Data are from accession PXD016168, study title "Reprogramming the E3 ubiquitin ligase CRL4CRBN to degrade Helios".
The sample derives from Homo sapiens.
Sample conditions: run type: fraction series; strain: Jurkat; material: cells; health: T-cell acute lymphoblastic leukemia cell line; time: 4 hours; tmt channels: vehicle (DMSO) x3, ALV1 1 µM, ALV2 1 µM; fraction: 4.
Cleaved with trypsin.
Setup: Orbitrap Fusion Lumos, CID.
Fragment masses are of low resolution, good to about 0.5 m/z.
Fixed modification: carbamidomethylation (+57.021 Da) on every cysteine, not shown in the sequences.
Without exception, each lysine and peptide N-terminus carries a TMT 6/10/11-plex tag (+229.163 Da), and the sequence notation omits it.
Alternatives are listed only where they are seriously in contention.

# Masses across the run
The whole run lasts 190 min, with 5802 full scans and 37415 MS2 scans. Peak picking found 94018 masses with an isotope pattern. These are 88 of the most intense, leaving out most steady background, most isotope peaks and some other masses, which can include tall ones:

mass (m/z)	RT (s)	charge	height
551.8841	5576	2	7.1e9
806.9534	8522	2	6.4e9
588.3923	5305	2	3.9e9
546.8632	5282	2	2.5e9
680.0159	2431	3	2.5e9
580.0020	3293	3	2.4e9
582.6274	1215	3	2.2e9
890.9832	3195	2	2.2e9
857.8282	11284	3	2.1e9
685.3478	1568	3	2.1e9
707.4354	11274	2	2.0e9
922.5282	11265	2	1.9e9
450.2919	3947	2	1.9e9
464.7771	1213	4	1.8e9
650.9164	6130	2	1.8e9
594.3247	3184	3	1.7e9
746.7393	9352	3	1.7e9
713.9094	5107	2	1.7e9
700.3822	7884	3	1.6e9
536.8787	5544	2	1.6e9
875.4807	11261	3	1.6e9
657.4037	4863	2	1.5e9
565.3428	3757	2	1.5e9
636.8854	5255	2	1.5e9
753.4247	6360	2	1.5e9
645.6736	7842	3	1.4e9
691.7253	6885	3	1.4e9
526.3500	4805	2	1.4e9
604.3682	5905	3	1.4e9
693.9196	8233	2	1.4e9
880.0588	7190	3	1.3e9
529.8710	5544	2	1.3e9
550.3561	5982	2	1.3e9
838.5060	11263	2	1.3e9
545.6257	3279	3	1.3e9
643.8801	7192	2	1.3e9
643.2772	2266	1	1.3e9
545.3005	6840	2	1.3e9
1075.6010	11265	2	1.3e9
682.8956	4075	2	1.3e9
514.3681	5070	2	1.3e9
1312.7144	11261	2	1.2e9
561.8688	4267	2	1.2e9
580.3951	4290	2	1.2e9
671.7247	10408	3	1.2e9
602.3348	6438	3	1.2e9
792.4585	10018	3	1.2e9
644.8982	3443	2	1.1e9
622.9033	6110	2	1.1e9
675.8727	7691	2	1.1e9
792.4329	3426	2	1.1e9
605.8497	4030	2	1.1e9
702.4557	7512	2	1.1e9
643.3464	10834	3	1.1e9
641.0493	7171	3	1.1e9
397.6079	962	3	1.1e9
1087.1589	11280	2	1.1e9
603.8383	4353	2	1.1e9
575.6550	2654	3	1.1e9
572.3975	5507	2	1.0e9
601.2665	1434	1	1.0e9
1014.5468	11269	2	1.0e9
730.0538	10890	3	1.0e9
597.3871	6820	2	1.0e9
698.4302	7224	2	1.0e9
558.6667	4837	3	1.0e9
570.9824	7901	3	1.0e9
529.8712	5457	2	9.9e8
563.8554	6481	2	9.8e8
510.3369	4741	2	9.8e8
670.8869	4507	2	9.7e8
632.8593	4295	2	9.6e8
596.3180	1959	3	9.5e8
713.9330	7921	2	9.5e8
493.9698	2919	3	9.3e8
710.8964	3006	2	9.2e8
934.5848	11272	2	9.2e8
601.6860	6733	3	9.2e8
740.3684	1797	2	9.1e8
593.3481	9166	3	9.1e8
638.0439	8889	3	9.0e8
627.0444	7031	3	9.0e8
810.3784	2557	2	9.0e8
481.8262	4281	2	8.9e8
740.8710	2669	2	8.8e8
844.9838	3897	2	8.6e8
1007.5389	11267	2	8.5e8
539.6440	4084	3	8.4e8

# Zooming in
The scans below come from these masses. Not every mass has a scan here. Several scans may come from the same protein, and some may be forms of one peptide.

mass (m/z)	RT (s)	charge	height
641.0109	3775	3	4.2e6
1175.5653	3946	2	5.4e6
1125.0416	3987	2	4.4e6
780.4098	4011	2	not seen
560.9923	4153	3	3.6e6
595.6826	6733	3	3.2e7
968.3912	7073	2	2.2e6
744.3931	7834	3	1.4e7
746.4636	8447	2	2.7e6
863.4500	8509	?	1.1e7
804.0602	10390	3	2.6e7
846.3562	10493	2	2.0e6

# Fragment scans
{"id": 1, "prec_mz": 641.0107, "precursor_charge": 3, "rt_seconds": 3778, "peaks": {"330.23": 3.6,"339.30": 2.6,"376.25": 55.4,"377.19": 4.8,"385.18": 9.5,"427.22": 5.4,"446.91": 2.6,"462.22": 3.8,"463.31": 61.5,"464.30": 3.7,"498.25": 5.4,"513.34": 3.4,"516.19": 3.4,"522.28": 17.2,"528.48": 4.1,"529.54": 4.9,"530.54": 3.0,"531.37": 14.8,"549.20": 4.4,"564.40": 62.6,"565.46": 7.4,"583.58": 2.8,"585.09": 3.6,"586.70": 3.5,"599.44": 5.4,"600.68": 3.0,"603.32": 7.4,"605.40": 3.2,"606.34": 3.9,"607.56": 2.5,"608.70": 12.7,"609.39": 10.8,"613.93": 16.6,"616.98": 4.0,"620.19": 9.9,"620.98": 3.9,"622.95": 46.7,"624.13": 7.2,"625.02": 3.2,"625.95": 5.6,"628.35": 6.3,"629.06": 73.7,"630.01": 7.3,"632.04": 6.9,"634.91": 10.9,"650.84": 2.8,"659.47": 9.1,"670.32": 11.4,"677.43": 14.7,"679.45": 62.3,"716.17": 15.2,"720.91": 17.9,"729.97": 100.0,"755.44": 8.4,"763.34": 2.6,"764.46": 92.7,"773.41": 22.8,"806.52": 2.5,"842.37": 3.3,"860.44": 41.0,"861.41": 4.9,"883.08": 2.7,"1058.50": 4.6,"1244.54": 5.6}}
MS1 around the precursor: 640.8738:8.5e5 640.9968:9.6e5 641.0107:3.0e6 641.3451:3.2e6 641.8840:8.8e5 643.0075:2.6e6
Assigned peaks: 339.30 [y4++] | 376.25 [y1+] | 377.19 [y1+ isotope] | 463.31 [y2+] | 464.30 [y2+ isotope] | 522.28 [y8-H2O++] | 531.37 [y8++] | 564.40 [y3+] | 565.46 [y3+ isotope] | 613.93 [b10-H2O++] | 622.95 [b10++] | 634.91 [p-H2O+++] | 659.47 [y4-H2O+] | 670.32 [b11-H2O++] | 677.43 [y4+] | 679.45 [b11++] | 720.91 [b12-H2O++] | 729.97 [b12++] | 755.44 [b5-H2O+] | 764.46 [b13-H2O++] | 773.41 [b5+ or b13++] | 806.52 [y5+] | 842.37 [b6-H2O+] | 860.44 [b6+] | 861.41 [b6+ isotope] | 1058.50 [b8+] | 1244.54 [b10+]
Sequence: EEDLGSPTGELTSK - 0.99
Protein: Nonsense-mediated mRNA decay factor SMG8 (SMG8, Q8ND04)

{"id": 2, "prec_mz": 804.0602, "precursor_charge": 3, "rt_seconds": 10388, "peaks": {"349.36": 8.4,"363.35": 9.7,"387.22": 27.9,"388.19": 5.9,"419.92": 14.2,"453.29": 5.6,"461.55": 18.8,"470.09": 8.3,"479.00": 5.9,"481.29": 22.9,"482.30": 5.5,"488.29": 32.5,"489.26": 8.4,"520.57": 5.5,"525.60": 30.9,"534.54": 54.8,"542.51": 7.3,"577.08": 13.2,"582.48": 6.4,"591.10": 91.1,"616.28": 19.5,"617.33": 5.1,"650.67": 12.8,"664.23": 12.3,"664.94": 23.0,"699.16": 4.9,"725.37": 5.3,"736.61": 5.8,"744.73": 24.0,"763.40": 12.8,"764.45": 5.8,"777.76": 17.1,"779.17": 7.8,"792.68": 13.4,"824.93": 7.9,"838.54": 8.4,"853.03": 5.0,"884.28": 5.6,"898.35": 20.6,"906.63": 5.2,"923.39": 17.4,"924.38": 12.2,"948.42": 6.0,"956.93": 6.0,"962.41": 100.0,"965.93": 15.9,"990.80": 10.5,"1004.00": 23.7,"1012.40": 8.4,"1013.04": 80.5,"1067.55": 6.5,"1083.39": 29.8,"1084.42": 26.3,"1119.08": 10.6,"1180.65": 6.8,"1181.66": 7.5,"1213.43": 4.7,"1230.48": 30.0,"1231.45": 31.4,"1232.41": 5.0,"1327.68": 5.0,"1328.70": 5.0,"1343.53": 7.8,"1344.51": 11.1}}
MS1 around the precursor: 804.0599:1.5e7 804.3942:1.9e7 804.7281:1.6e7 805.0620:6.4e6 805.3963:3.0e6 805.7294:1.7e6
Assigned peaks: 363.35 [b4++] | 387.22 [y3+] | 388.19 [y3+ isotope] | 419.92 [b5++] | 453.29 [a2+] | 481.29 [b2+] | 482.30 [b2+ isotope] | 488.29 [y4+] | 489.26 [y4+ isotope] | 534.54 [b7++] | 542.51 [y8++] | 591.10 [b8++] | 616.28 [y5+] | 617.33 [y5+ isotope] | 664.23 [b9++ or y10-NH3++] | 725.37 [b4+] | 736.61 [y11++] | 744.73 [b10++] | 763.40 [y6+] | 764.45 [y6+ isotope] | 838.54 [b5+] | 898.35 [b12++] | 923.39 [y7+] | 924.38 [y7+ isotope] | 962.41 [b13++] | 965.93 [y15++] | 1012.40 [b14++] | 1067.55 [b7+] | 1083.39 [y8+] | 1180.65 [b8+] | 1213.43 [y9-NH3+] | 1230.48 [y9+] | 1327.68 [b9+] | 1328.70 [b9+ isotope] | 1343.53 [y10+]
Sequence: NHPFLTQLFCCFQTPDR - 0.99
Protein: Protein kinase C eta type (PRKCH, P24723)

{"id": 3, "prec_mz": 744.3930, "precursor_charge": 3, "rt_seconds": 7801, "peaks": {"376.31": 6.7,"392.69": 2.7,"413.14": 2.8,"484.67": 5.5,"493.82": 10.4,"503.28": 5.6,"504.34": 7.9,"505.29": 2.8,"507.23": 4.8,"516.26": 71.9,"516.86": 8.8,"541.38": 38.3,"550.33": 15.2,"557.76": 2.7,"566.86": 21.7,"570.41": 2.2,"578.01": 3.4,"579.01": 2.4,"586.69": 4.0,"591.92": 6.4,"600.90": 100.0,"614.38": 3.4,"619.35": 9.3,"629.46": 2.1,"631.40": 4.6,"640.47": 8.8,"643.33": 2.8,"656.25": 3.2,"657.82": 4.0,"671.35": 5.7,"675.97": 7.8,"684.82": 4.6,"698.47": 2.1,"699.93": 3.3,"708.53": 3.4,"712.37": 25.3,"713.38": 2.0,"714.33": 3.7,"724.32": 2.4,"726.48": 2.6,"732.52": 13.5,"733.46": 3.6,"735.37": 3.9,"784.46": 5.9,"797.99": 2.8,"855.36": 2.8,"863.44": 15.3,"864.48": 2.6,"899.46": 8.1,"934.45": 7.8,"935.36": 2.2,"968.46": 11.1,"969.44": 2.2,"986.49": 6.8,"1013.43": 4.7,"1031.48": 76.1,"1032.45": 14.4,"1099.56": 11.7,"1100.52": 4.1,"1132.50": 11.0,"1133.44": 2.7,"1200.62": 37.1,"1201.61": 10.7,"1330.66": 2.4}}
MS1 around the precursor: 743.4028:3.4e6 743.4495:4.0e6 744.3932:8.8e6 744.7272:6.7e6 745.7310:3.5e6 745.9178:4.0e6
Assigned peaks: 376.31 [y1+] | 493.82 [b7++] | 503.28 [b2+] | 504.34 [y2+] | 505.29 [y2+ isotope] | 516.26 [y7++] | 541.38 [b8-H2O++] | 550.33 [b8++] | 566.86 [y8++] | 600.90 [b9++] | 619.35 [y3+] | 640.47 [b10-H2O++] | 643.33 [a4+] | 671.35 [b4+] | 684.82 [b11++] | 724.32 [y11++] | 784.46 [b5+] | 863.44 [y5+] | 899.46 [b6+] | 934.45 [y6+] | 935.36 [y6+ isotope] | 968.46 [b7-H2O+] | 969.44 [b7-H2O+ isotope] | 986.49 [b7+] | 1031.48 [y7+] | 1032.45 [y7+ isotope] | 1099.56 [b8+] | 1100.52 [b8+ isotope] | 1132.50 [y8+] | 1133.44 [y8+ isotope] | 1200.62 [b9+] | 1201.61 [b9+ isotope]
Sequence: CIPALDSLTPAN[Deamidated]EDQK - 0.95
Protein: 60 kDa heat shock protein, mitochondrial (HSPD1, P10809)

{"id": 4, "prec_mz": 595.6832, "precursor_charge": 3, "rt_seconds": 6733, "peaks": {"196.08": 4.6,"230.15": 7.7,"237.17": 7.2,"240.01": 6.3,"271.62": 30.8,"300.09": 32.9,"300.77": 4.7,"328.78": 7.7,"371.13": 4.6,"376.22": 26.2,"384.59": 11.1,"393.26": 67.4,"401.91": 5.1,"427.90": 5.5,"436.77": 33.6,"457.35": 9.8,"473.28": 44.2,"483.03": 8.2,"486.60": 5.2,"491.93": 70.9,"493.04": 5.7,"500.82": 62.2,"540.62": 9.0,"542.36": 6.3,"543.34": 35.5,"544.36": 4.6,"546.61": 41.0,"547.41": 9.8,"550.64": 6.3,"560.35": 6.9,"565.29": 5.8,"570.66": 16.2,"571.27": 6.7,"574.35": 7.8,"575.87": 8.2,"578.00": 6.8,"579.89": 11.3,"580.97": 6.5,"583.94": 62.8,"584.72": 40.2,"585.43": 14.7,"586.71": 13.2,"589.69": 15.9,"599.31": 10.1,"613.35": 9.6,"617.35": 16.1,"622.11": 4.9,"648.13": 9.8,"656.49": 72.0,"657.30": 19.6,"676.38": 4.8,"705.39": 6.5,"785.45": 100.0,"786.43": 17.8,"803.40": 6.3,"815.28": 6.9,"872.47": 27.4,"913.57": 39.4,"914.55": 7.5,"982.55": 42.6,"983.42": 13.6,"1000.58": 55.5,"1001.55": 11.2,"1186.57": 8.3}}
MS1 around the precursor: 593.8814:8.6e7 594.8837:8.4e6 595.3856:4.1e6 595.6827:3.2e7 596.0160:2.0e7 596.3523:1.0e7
Assigned peaks: 237.17 [y2++] | 376.22 [y1+] | 393.26 [b5++] | 427.90 [y6-H2O++] | 436.77 [y6++] | 457.35 [b6++] | 473.28 [y2+] | 483.03 [b7-H2O++] | 491.93 [b7++] | 500.82 [y7++] | 542.36 [y3-H2O+] | 543.34 [b3+] | 544.36 [b3+ isotope] | 560.35 [y3+] | 565.29 [y8++] | 575.87 [b8-H2O++] | 589.69 [p-H2O+++] | 599.31 [y4-H2O+] | 617.35 [y4+] | 622.11 [y9++] | 656.49 [b4+] | 657.30 [b4+ isotope] | 705.39 [b11++] | 785.45 [b5+] | 803.40 [y5+] | 872.47 [y6+] | 913.57 [b6+] | 914.55 [b6+ isotope] | 982.55 [b7+] | 983.42 [b7+ isotope] | 1000.58 [y7+] | 1001.55 [y7+ isotope]
Sequence: TVIIEQS[Dehydrated]WGSPK - 0.90
Protein: 60 kDa heat shock protein, mitochondrial (HSPD1, P10809)

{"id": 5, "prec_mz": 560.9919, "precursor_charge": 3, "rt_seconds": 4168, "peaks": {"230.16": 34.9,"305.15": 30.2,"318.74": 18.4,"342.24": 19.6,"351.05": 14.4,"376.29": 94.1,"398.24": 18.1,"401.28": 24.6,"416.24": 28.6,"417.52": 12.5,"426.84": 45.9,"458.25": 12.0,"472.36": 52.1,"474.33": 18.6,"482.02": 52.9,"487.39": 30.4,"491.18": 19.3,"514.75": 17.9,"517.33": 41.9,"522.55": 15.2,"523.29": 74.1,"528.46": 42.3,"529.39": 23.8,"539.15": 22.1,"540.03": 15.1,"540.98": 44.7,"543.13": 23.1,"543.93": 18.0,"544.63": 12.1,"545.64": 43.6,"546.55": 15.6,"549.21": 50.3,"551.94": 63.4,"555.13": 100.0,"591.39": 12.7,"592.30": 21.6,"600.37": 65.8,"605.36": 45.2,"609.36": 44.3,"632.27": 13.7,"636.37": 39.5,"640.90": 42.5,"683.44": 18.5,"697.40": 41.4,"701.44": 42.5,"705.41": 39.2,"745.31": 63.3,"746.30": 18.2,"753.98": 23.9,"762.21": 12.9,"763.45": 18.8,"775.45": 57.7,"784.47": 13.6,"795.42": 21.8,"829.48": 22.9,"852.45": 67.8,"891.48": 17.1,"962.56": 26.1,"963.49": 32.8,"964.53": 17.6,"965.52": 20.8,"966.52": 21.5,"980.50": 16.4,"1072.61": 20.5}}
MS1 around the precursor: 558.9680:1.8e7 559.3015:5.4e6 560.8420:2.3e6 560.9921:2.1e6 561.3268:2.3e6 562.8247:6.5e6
Assigned peaks: 305.15 [y5++] | 398.24 [y7++] | 401.28 [y3+] | 426.84 [y8++] | 472.36 [y4+ or b8++] | 487.39 [b3+] | 491.18 [y9++] | 555.13 [p-H2O+++] | 591.39 [y5-H2O+] | 592.30 [y5-NH3+] | 600.37 [b4+] | 605.36 [b10++] | 609.36 [y5+] | 640.90 [b11++] | 683.44 [b5-H2O+] | 697.40 [b12++] | 701.44 [b5+] | 753.98 [b13++] | 795.42 [y7+] | 829.48 [b6+] | 852.45 [y8+] | 980.50 [y9+] | 1072.61 [b9+]
Sequence: LGSLTQGGEHAILR - 0.99
Protein: Protein kinase C eta type (PRKCH, P24723)

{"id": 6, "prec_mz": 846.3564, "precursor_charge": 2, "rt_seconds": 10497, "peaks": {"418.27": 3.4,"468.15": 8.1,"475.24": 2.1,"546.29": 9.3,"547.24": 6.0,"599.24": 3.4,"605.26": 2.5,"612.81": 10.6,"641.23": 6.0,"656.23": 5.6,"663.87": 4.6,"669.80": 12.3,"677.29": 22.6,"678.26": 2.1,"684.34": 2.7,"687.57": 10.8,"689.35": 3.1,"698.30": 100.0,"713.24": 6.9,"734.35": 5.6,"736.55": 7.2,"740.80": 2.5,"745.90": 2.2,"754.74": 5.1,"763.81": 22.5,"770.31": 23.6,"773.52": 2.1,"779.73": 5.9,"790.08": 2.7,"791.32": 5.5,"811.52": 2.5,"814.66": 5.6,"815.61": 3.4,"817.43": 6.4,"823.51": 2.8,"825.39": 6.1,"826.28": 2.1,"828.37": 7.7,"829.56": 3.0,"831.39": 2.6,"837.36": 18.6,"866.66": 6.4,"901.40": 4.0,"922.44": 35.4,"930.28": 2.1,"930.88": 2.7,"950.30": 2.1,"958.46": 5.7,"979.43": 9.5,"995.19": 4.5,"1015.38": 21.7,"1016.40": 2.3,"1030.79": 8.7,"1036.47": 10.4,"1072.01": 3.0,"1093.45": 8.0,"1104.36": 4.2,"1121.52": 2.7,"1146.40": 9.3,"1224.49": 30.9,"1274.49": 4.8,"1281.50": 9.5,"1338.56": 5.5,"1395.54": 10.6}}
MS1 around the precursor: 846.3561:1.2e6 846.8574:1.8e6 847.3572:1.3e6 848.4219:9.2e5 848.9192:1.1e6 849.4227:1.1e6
Assigned peaks: 418.27 [b2+] | 468.15 [y5+] | 475.24 [b3+] | 546.29 [b4+] | 599.24 [y6+] | 656.23 [y7+] | 677.29 [b5+] | 678.26 [b5+ isotope] | 713.24 [y8+] | 734.35 [b6+] | 770.31 [y9+] | 791.32 [b7+] | 837.36 [p-H2O++] | 901.40 [y10+] | 922.44 [b8+] | 958.46 [y11+] | 979.43 [b9+] | 1015.38 [y12+] | 1016.40 [y12+ isotope] | 1036.47 [b10+] | 1093.45 [b11+] | 1146.40 [y13+] | 1224.49 [b12+] | 1274.49 [y15+] | 1281.50 [b13+] | 1338.56 [b14+] | 1395.54 [b15+]
Sequence: GMGAMGGMGGGMGGGMF - 0.99
Protein: 60 kDa heat shock protein, mitochondrial (HSPD1, P10809)

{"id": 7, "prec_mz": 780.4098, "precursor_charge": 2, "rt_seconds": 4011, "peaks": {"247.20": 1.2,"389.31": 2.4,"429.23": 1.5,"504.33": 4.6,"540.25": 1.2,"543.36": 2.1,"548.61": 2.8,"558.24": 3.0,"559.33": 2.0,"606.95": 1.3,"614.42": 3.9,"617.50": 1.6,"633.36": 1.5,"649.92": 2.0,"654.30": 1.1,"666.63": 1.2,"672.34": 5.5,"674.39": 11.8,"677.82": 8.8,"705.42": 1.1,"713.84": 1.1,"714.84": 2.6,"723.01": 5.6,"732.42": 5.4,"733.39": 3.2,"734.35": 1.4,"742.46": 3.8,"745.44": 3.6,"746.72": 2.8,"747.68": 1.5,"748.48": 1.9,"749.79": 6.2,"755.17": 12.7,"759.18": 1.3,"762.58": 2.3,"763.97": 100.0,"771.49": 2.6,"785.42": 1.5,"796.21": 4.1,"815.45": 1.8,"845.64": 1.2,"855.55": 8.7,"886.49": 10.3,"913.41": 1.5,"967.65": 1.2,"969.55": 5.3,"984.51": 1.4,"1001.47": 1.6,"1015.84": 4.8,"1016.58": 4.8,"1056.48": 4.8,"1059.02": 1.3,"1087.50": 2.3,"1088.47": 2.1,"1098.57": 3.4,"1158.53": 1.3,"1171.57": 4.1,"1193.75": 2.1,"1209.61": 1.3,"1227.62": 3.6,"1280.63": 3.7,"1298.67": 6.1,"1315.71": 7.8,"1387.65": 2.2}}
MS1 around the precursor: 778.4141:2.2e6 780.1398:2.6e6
Assigned peaks: 389.31 [y3+] | 504.33 [y4+] | 674.39 [b4+] | 745.44 [b5+] | 771.49 [p-H2O++] | 886.49 [y8+] | 1056.48 [b8+] | 1171.57 [b9+]
Sequence: SLEDAPVDDLTR - 0.75
Protein: Zinc finger CCCH-type antiviral protein 1 (ZC3HAV1, Q7Z2W4), if the peptide is right

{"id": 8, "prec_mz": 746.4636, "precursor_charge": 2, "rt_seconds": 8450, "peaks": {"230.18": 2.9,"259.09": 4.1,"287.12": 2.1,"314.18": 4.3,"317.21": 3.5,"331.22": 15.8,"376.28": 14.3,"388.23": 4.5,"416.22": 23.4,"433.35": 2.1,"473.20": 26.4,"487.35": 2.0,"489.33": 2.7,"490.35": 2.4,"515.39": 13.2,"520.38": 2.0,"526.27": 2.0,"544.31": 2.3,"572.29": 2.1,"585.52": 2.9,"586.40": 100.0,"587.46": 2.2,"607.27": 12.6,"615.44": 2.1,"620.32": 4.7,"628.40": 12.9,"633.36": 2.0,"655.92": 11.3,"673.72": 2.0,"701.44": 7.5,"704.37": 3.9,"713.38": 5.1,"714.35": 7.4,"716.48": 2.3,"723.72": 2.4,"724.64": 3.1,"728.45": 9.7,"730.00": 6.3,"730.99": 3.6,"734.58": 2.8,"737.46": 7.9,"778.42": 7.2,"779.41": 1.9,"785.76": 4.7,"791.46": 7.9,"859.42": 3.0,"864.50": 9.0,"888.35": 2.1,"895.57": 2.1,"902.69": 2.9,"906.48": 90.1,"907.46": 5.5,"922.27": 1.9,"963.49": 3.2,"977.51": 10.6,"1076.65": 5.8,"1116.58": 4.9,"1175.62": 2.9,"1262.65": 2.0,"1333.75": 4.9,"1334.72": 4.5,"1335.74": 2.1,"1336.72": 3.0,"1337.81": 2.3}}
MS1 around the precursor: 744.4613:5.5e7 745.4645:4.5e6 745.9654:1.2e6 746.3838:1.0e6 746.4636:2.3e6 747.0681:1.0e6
Assigned peaks: 317.21 [b1+] | 376.28 [y1+] | 388.23 [a2+] | 416.22 [b2+] | 487.35 [a3+] | 489.33 [y2+] | 515.39 [b3+] | 586.40 [y3+] | 587.46 [y3+ isotope] | 628.40 [b4+] | 701.44 [y4+] | 737.46 [p-H2O++] | 791.46 [b5+] | 864.50 [y5+] | 906.48 [b6+] | 907.46 [b6+ isotope] | 977.51 [y6+] | 1076.65 [y7+] | 1116.58 [b8+] | 1175.62 [y8+]
Sequence: SVVLYDPLK - 0.99
Protein: Elongator complex protein 2 (ELP2, Q6IA86)

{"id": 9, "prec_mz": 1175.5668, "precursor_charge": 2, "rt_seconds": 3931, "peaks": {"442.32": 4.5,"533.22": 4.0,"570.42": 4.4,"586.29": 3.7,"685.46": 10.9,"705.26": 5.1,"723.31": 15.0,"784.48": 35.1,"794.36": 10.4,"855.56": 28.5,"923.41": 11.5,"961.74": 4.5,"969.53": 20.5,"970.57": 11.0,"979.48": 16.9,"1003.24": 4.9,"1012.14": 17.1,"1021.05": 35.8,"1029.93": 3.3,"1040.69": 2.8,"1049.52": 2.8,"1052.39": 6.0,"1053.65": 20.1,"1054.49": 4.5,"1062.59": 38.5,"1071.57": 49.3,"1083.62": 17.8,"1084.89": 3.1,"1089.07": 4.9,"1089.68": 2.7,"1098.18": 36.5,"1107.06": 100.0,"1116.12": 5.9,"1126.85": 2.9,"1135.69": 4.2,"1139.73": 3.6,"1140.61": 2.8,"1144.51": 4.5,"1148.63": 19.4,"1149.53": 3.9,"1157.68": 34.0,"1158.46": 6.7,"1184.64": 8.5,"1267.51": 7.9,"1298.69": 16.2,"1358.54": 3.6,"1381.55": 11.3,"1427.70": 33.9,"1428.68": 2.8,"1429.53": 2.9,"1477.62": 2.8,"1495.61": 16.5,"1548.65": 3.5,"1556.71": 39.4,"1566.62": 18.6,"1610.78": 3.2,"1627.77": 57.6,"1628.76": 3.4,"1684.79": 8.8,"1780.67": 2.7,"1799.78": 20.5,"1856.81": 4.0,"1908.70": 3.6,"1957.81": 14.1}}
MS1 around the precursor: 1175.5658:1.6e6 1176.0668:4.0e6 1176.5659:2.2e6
Assigned peaks: 442.32 [b2+] | 533.22 [y6-H2O+] | 570.42 [b3+] | 685.46 [b4+] | 705.26 [y8-H2O+] | 723.31 [y8+] | 784.48 [b5+] | 794.36 [y9+] | 855.56 [b6+] | 923.41 [y10+] | 969.53 [b7+] | 970.57 [b7+ isotope] | 1052.39 [y11+] | 1083.62 [b8+] | 1184.64 [b9+] | 1267.51 [y13+] | 1298.69 [b10+] | 1381.55 [y14+] | 1427.70 [b11+] | 1428.68 [b11+ isotope] | 1477.62 [y15-H2O+] | 1495.61 [y15+] | 1548.65 [y16-H2O+] | 1556.71 [b12+] | 1566.62 [y16+] | 1610.78 [b13-NH3+] | 1627.77 [b13+] | 1628.76 [b13+ isotope] | 1684.79 [b14+] | 1780.67 [y18+] | 1799.78 [b15+] | 1856.81 [b16+] | 1908.70 [y19+] | 1957.81 [b17+]
Sequence: LVQDVANNTNEEAGDGTTTAT - 0.99
Protein: 60 kDa heat shock protein, mitochondrial (HSPD1, P10809)

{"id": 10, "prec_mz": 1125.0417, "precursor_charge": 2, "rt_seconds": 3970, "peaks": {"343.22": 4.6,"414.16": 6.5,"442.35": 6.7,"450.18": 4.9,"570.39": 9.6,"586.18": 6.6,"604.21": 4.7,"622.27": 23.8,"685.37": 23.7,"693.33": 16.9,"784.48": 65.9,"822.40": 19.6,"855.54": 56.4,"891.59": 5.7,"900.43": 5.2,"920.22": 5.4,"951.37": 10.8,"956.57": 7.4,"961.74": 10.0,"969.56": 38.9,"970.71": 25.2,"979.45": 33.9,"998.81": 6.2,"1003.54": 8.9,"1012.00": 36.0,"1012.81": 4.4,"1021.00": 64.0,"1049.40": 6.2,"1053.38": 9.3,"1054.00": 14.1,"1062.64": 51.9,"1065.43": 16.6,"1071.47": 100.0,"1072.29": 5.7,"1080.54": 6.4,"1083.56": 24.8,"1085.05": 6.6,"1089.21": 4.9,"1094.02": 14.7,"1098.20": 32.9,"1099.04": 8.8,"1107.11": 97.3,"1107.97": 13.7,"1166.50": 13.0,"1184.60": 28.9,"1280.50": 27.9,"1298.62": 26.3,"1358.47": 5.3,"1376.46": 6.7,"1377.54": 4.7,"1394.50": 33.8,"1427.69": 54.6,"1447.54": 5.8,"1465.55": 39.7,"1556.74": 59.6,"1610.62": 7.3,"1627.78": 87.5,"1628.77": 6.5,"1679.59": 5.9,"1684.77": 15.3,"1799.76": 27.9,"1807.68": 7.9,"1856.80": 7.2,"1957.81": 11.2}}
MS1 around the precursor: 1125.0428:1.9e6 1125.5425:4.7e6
Compared with scan 9, this peptide measures about 101.05 Da lighter. The peaks in common include scan 9's b10+, b11+, b12+, b13+, b14+, b15+, b16+ and b17+. Moved by the same mass: scan 9's y8+ to 622.27 (y7+ here), y9+ to 693.33 (y8+ here), y10+ to 822.40 (y9+ here), y11+ to 951.37 (y10+ here), y13+ to 1166.50 (y12+ here).
Assigned peaks: 343.22 [b1+] | 414.16 [a2+] | 442.35 [b2+] | 450.18 [y5+] | 570.39 [b3+] | 604.21 [y7-H2O+] | 622.27 [y7+] | 685.37 [b4+] | 693.33 [y8+] | 784.48 [b5+] | 822.40 [y9+] | 855.54 [b6+] | 951.37 [y10+] | 969.56 [b7+] | 970.71 [b7+ isotope] | 1065.43 [y11+] | 1083.56 [b8+] | 1166.50 [y12+] | 1184.60 [b9+] | 1280.50 [y13+] | 1298.62 [b10+] | 1376.46 [y14-H2O+] | 1394.50 [y14+] | 1427.69 [b11+] | 1447.54 [y15-H2O+] | 1465.55 [y15+] | 1556.74 [b12+] | 1610.62 [b13-NH3+] | 1627.78 [b13+] | 1628.77 [b13+ isotope] | 1679.59 [y17+] | 1684.77 [b14+] | 1799.76 [b15+] | 1807.68 [y18+] | 1856.80 [b16+] | 1957.81 [b17+]
Sequence: LVQDVANNTNEEAGDGTTTA - 0.99
Protein: 60 kDa heat shock protein, mitochondrial (HSPD1, P10809)

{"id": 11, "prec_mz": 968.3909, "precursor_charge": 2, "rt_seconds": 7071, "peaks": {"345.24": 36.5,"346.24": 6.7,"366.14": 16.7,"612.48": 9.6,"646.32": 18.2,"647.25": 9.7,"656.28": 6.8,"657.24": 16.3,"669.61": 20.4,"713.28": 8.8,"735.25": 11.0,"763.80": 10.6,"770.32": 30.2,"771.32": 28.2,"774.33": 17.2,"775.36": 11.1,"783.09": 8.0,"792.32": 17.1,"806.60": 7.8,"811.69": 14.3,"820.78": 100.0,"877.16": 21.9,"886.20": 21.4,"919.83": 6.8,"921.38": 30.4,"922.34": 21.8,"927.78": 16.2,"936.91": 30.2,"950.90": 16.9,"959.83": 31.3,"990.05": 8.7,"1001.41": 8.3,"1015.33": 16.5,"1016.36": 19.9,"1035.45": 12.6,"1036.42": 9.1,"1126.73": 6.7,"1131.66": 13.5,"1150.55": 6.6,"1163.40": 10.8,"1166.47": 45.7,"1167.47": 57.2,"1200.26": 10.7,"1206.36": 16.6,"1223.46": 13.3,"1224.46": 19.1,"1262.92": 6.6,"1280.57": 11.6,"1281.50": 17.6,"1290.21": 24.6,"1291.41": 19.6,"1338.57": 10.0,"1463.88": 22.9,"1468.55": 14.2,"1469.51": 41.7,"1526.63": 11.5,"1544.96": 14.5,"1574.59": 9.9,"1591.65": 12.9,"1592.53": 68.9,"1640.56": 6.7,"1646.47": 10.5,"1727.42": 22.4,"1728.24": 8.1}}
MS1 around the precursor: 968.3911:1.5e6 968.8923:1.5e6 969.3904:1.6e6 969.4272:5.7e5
Against scan 6, this peptide measures about 244.07 Da heavier. The peaks in common include that scan's y7+, y8+, y9+ and y12+. Shifted by that mass: scan 6's b5+ to 921.38 (b7+ here), b7+ to 1035.45 (b9+ here), b8+ to 1166.47 (b10+ here), b9+ to 1223.46 (b11+ here), b10+ to 1280.57 (b12+ here).
Assigned peaks: 345.24 [b1+] | 646.32 [b4+] | 647.25 [b4+ isotope] | 656.28 [y7+] | 713.28 [y8+] | 770.32 [y9+] | 774.33 [b6+] | 775.36 [b6+ isotope] | 921.38 [b7+] | 922.34 [b7+ isotope] | 959.83 [p-H2O++] | 1015.33 [y12+] | 1035.45 [b9+] | 1036.42 [b9+ isotope] | 1166.47 [b10+] | 1223.46 [b11+] | 1280.57 [b12+] | 1468.55 [b14+] | 1591.65 [y18+]
Sequence: DPGM[Oxidation]GAM[Oxidation]GGMGGGMGGGMF - 0.99
Protein: 60 kDa heat shock protein, mitochondrial (HSPD1, P10809)

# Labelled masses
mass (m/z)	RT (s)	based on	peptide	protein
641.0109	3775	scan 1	EEDLGSPTGELTSK	SMG8
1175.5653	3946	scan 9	LVQDVANNTNEEAGDGTTTAT	HSPD1
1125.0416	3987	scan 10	LVQDVANNTNEEAGDGTTTA	HSPD1
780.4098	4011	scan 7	SLEDAPVDDLTR (uncertain)	ZC3HAV1, if the peptide is right
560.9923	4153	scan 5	LGSLTQGGEHAILR	PRKCH
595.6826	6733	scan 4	TVIIEQS[Dehydrated]WGSPK	HSPD1
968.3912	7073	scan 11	DPGM[Oxidation]GAM[Oxidation]GGMGGGMGGGMF	HSPD1
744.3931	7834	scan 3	CIPALDSLTPAN[Deamidated]EDQK	HSPD1
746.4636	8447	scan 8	SVVLYDPLK	ELP2
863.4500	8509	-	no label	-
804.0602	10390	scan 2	NHPFLTQLFCCFQTPDR	PRKCH
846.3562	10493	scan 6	GMGAMGGMGGGMGGGMF	HSPD1

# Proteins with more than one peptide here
- Scans 2 and 5: 2 peptides of Protein kinase C eta type (PRKCH, P24723). These scans cover residues 412-428 and 597-610 of its 683 residues.
- Scans 3, 4, 6, 9, 10 and 11: 6 peptides of 60 kDa heat shock protein, mitochondrial (HSPD1, P10809). These scans cover residues 61-72, 97-117, 447-462 and 555-573 of its 573 residues.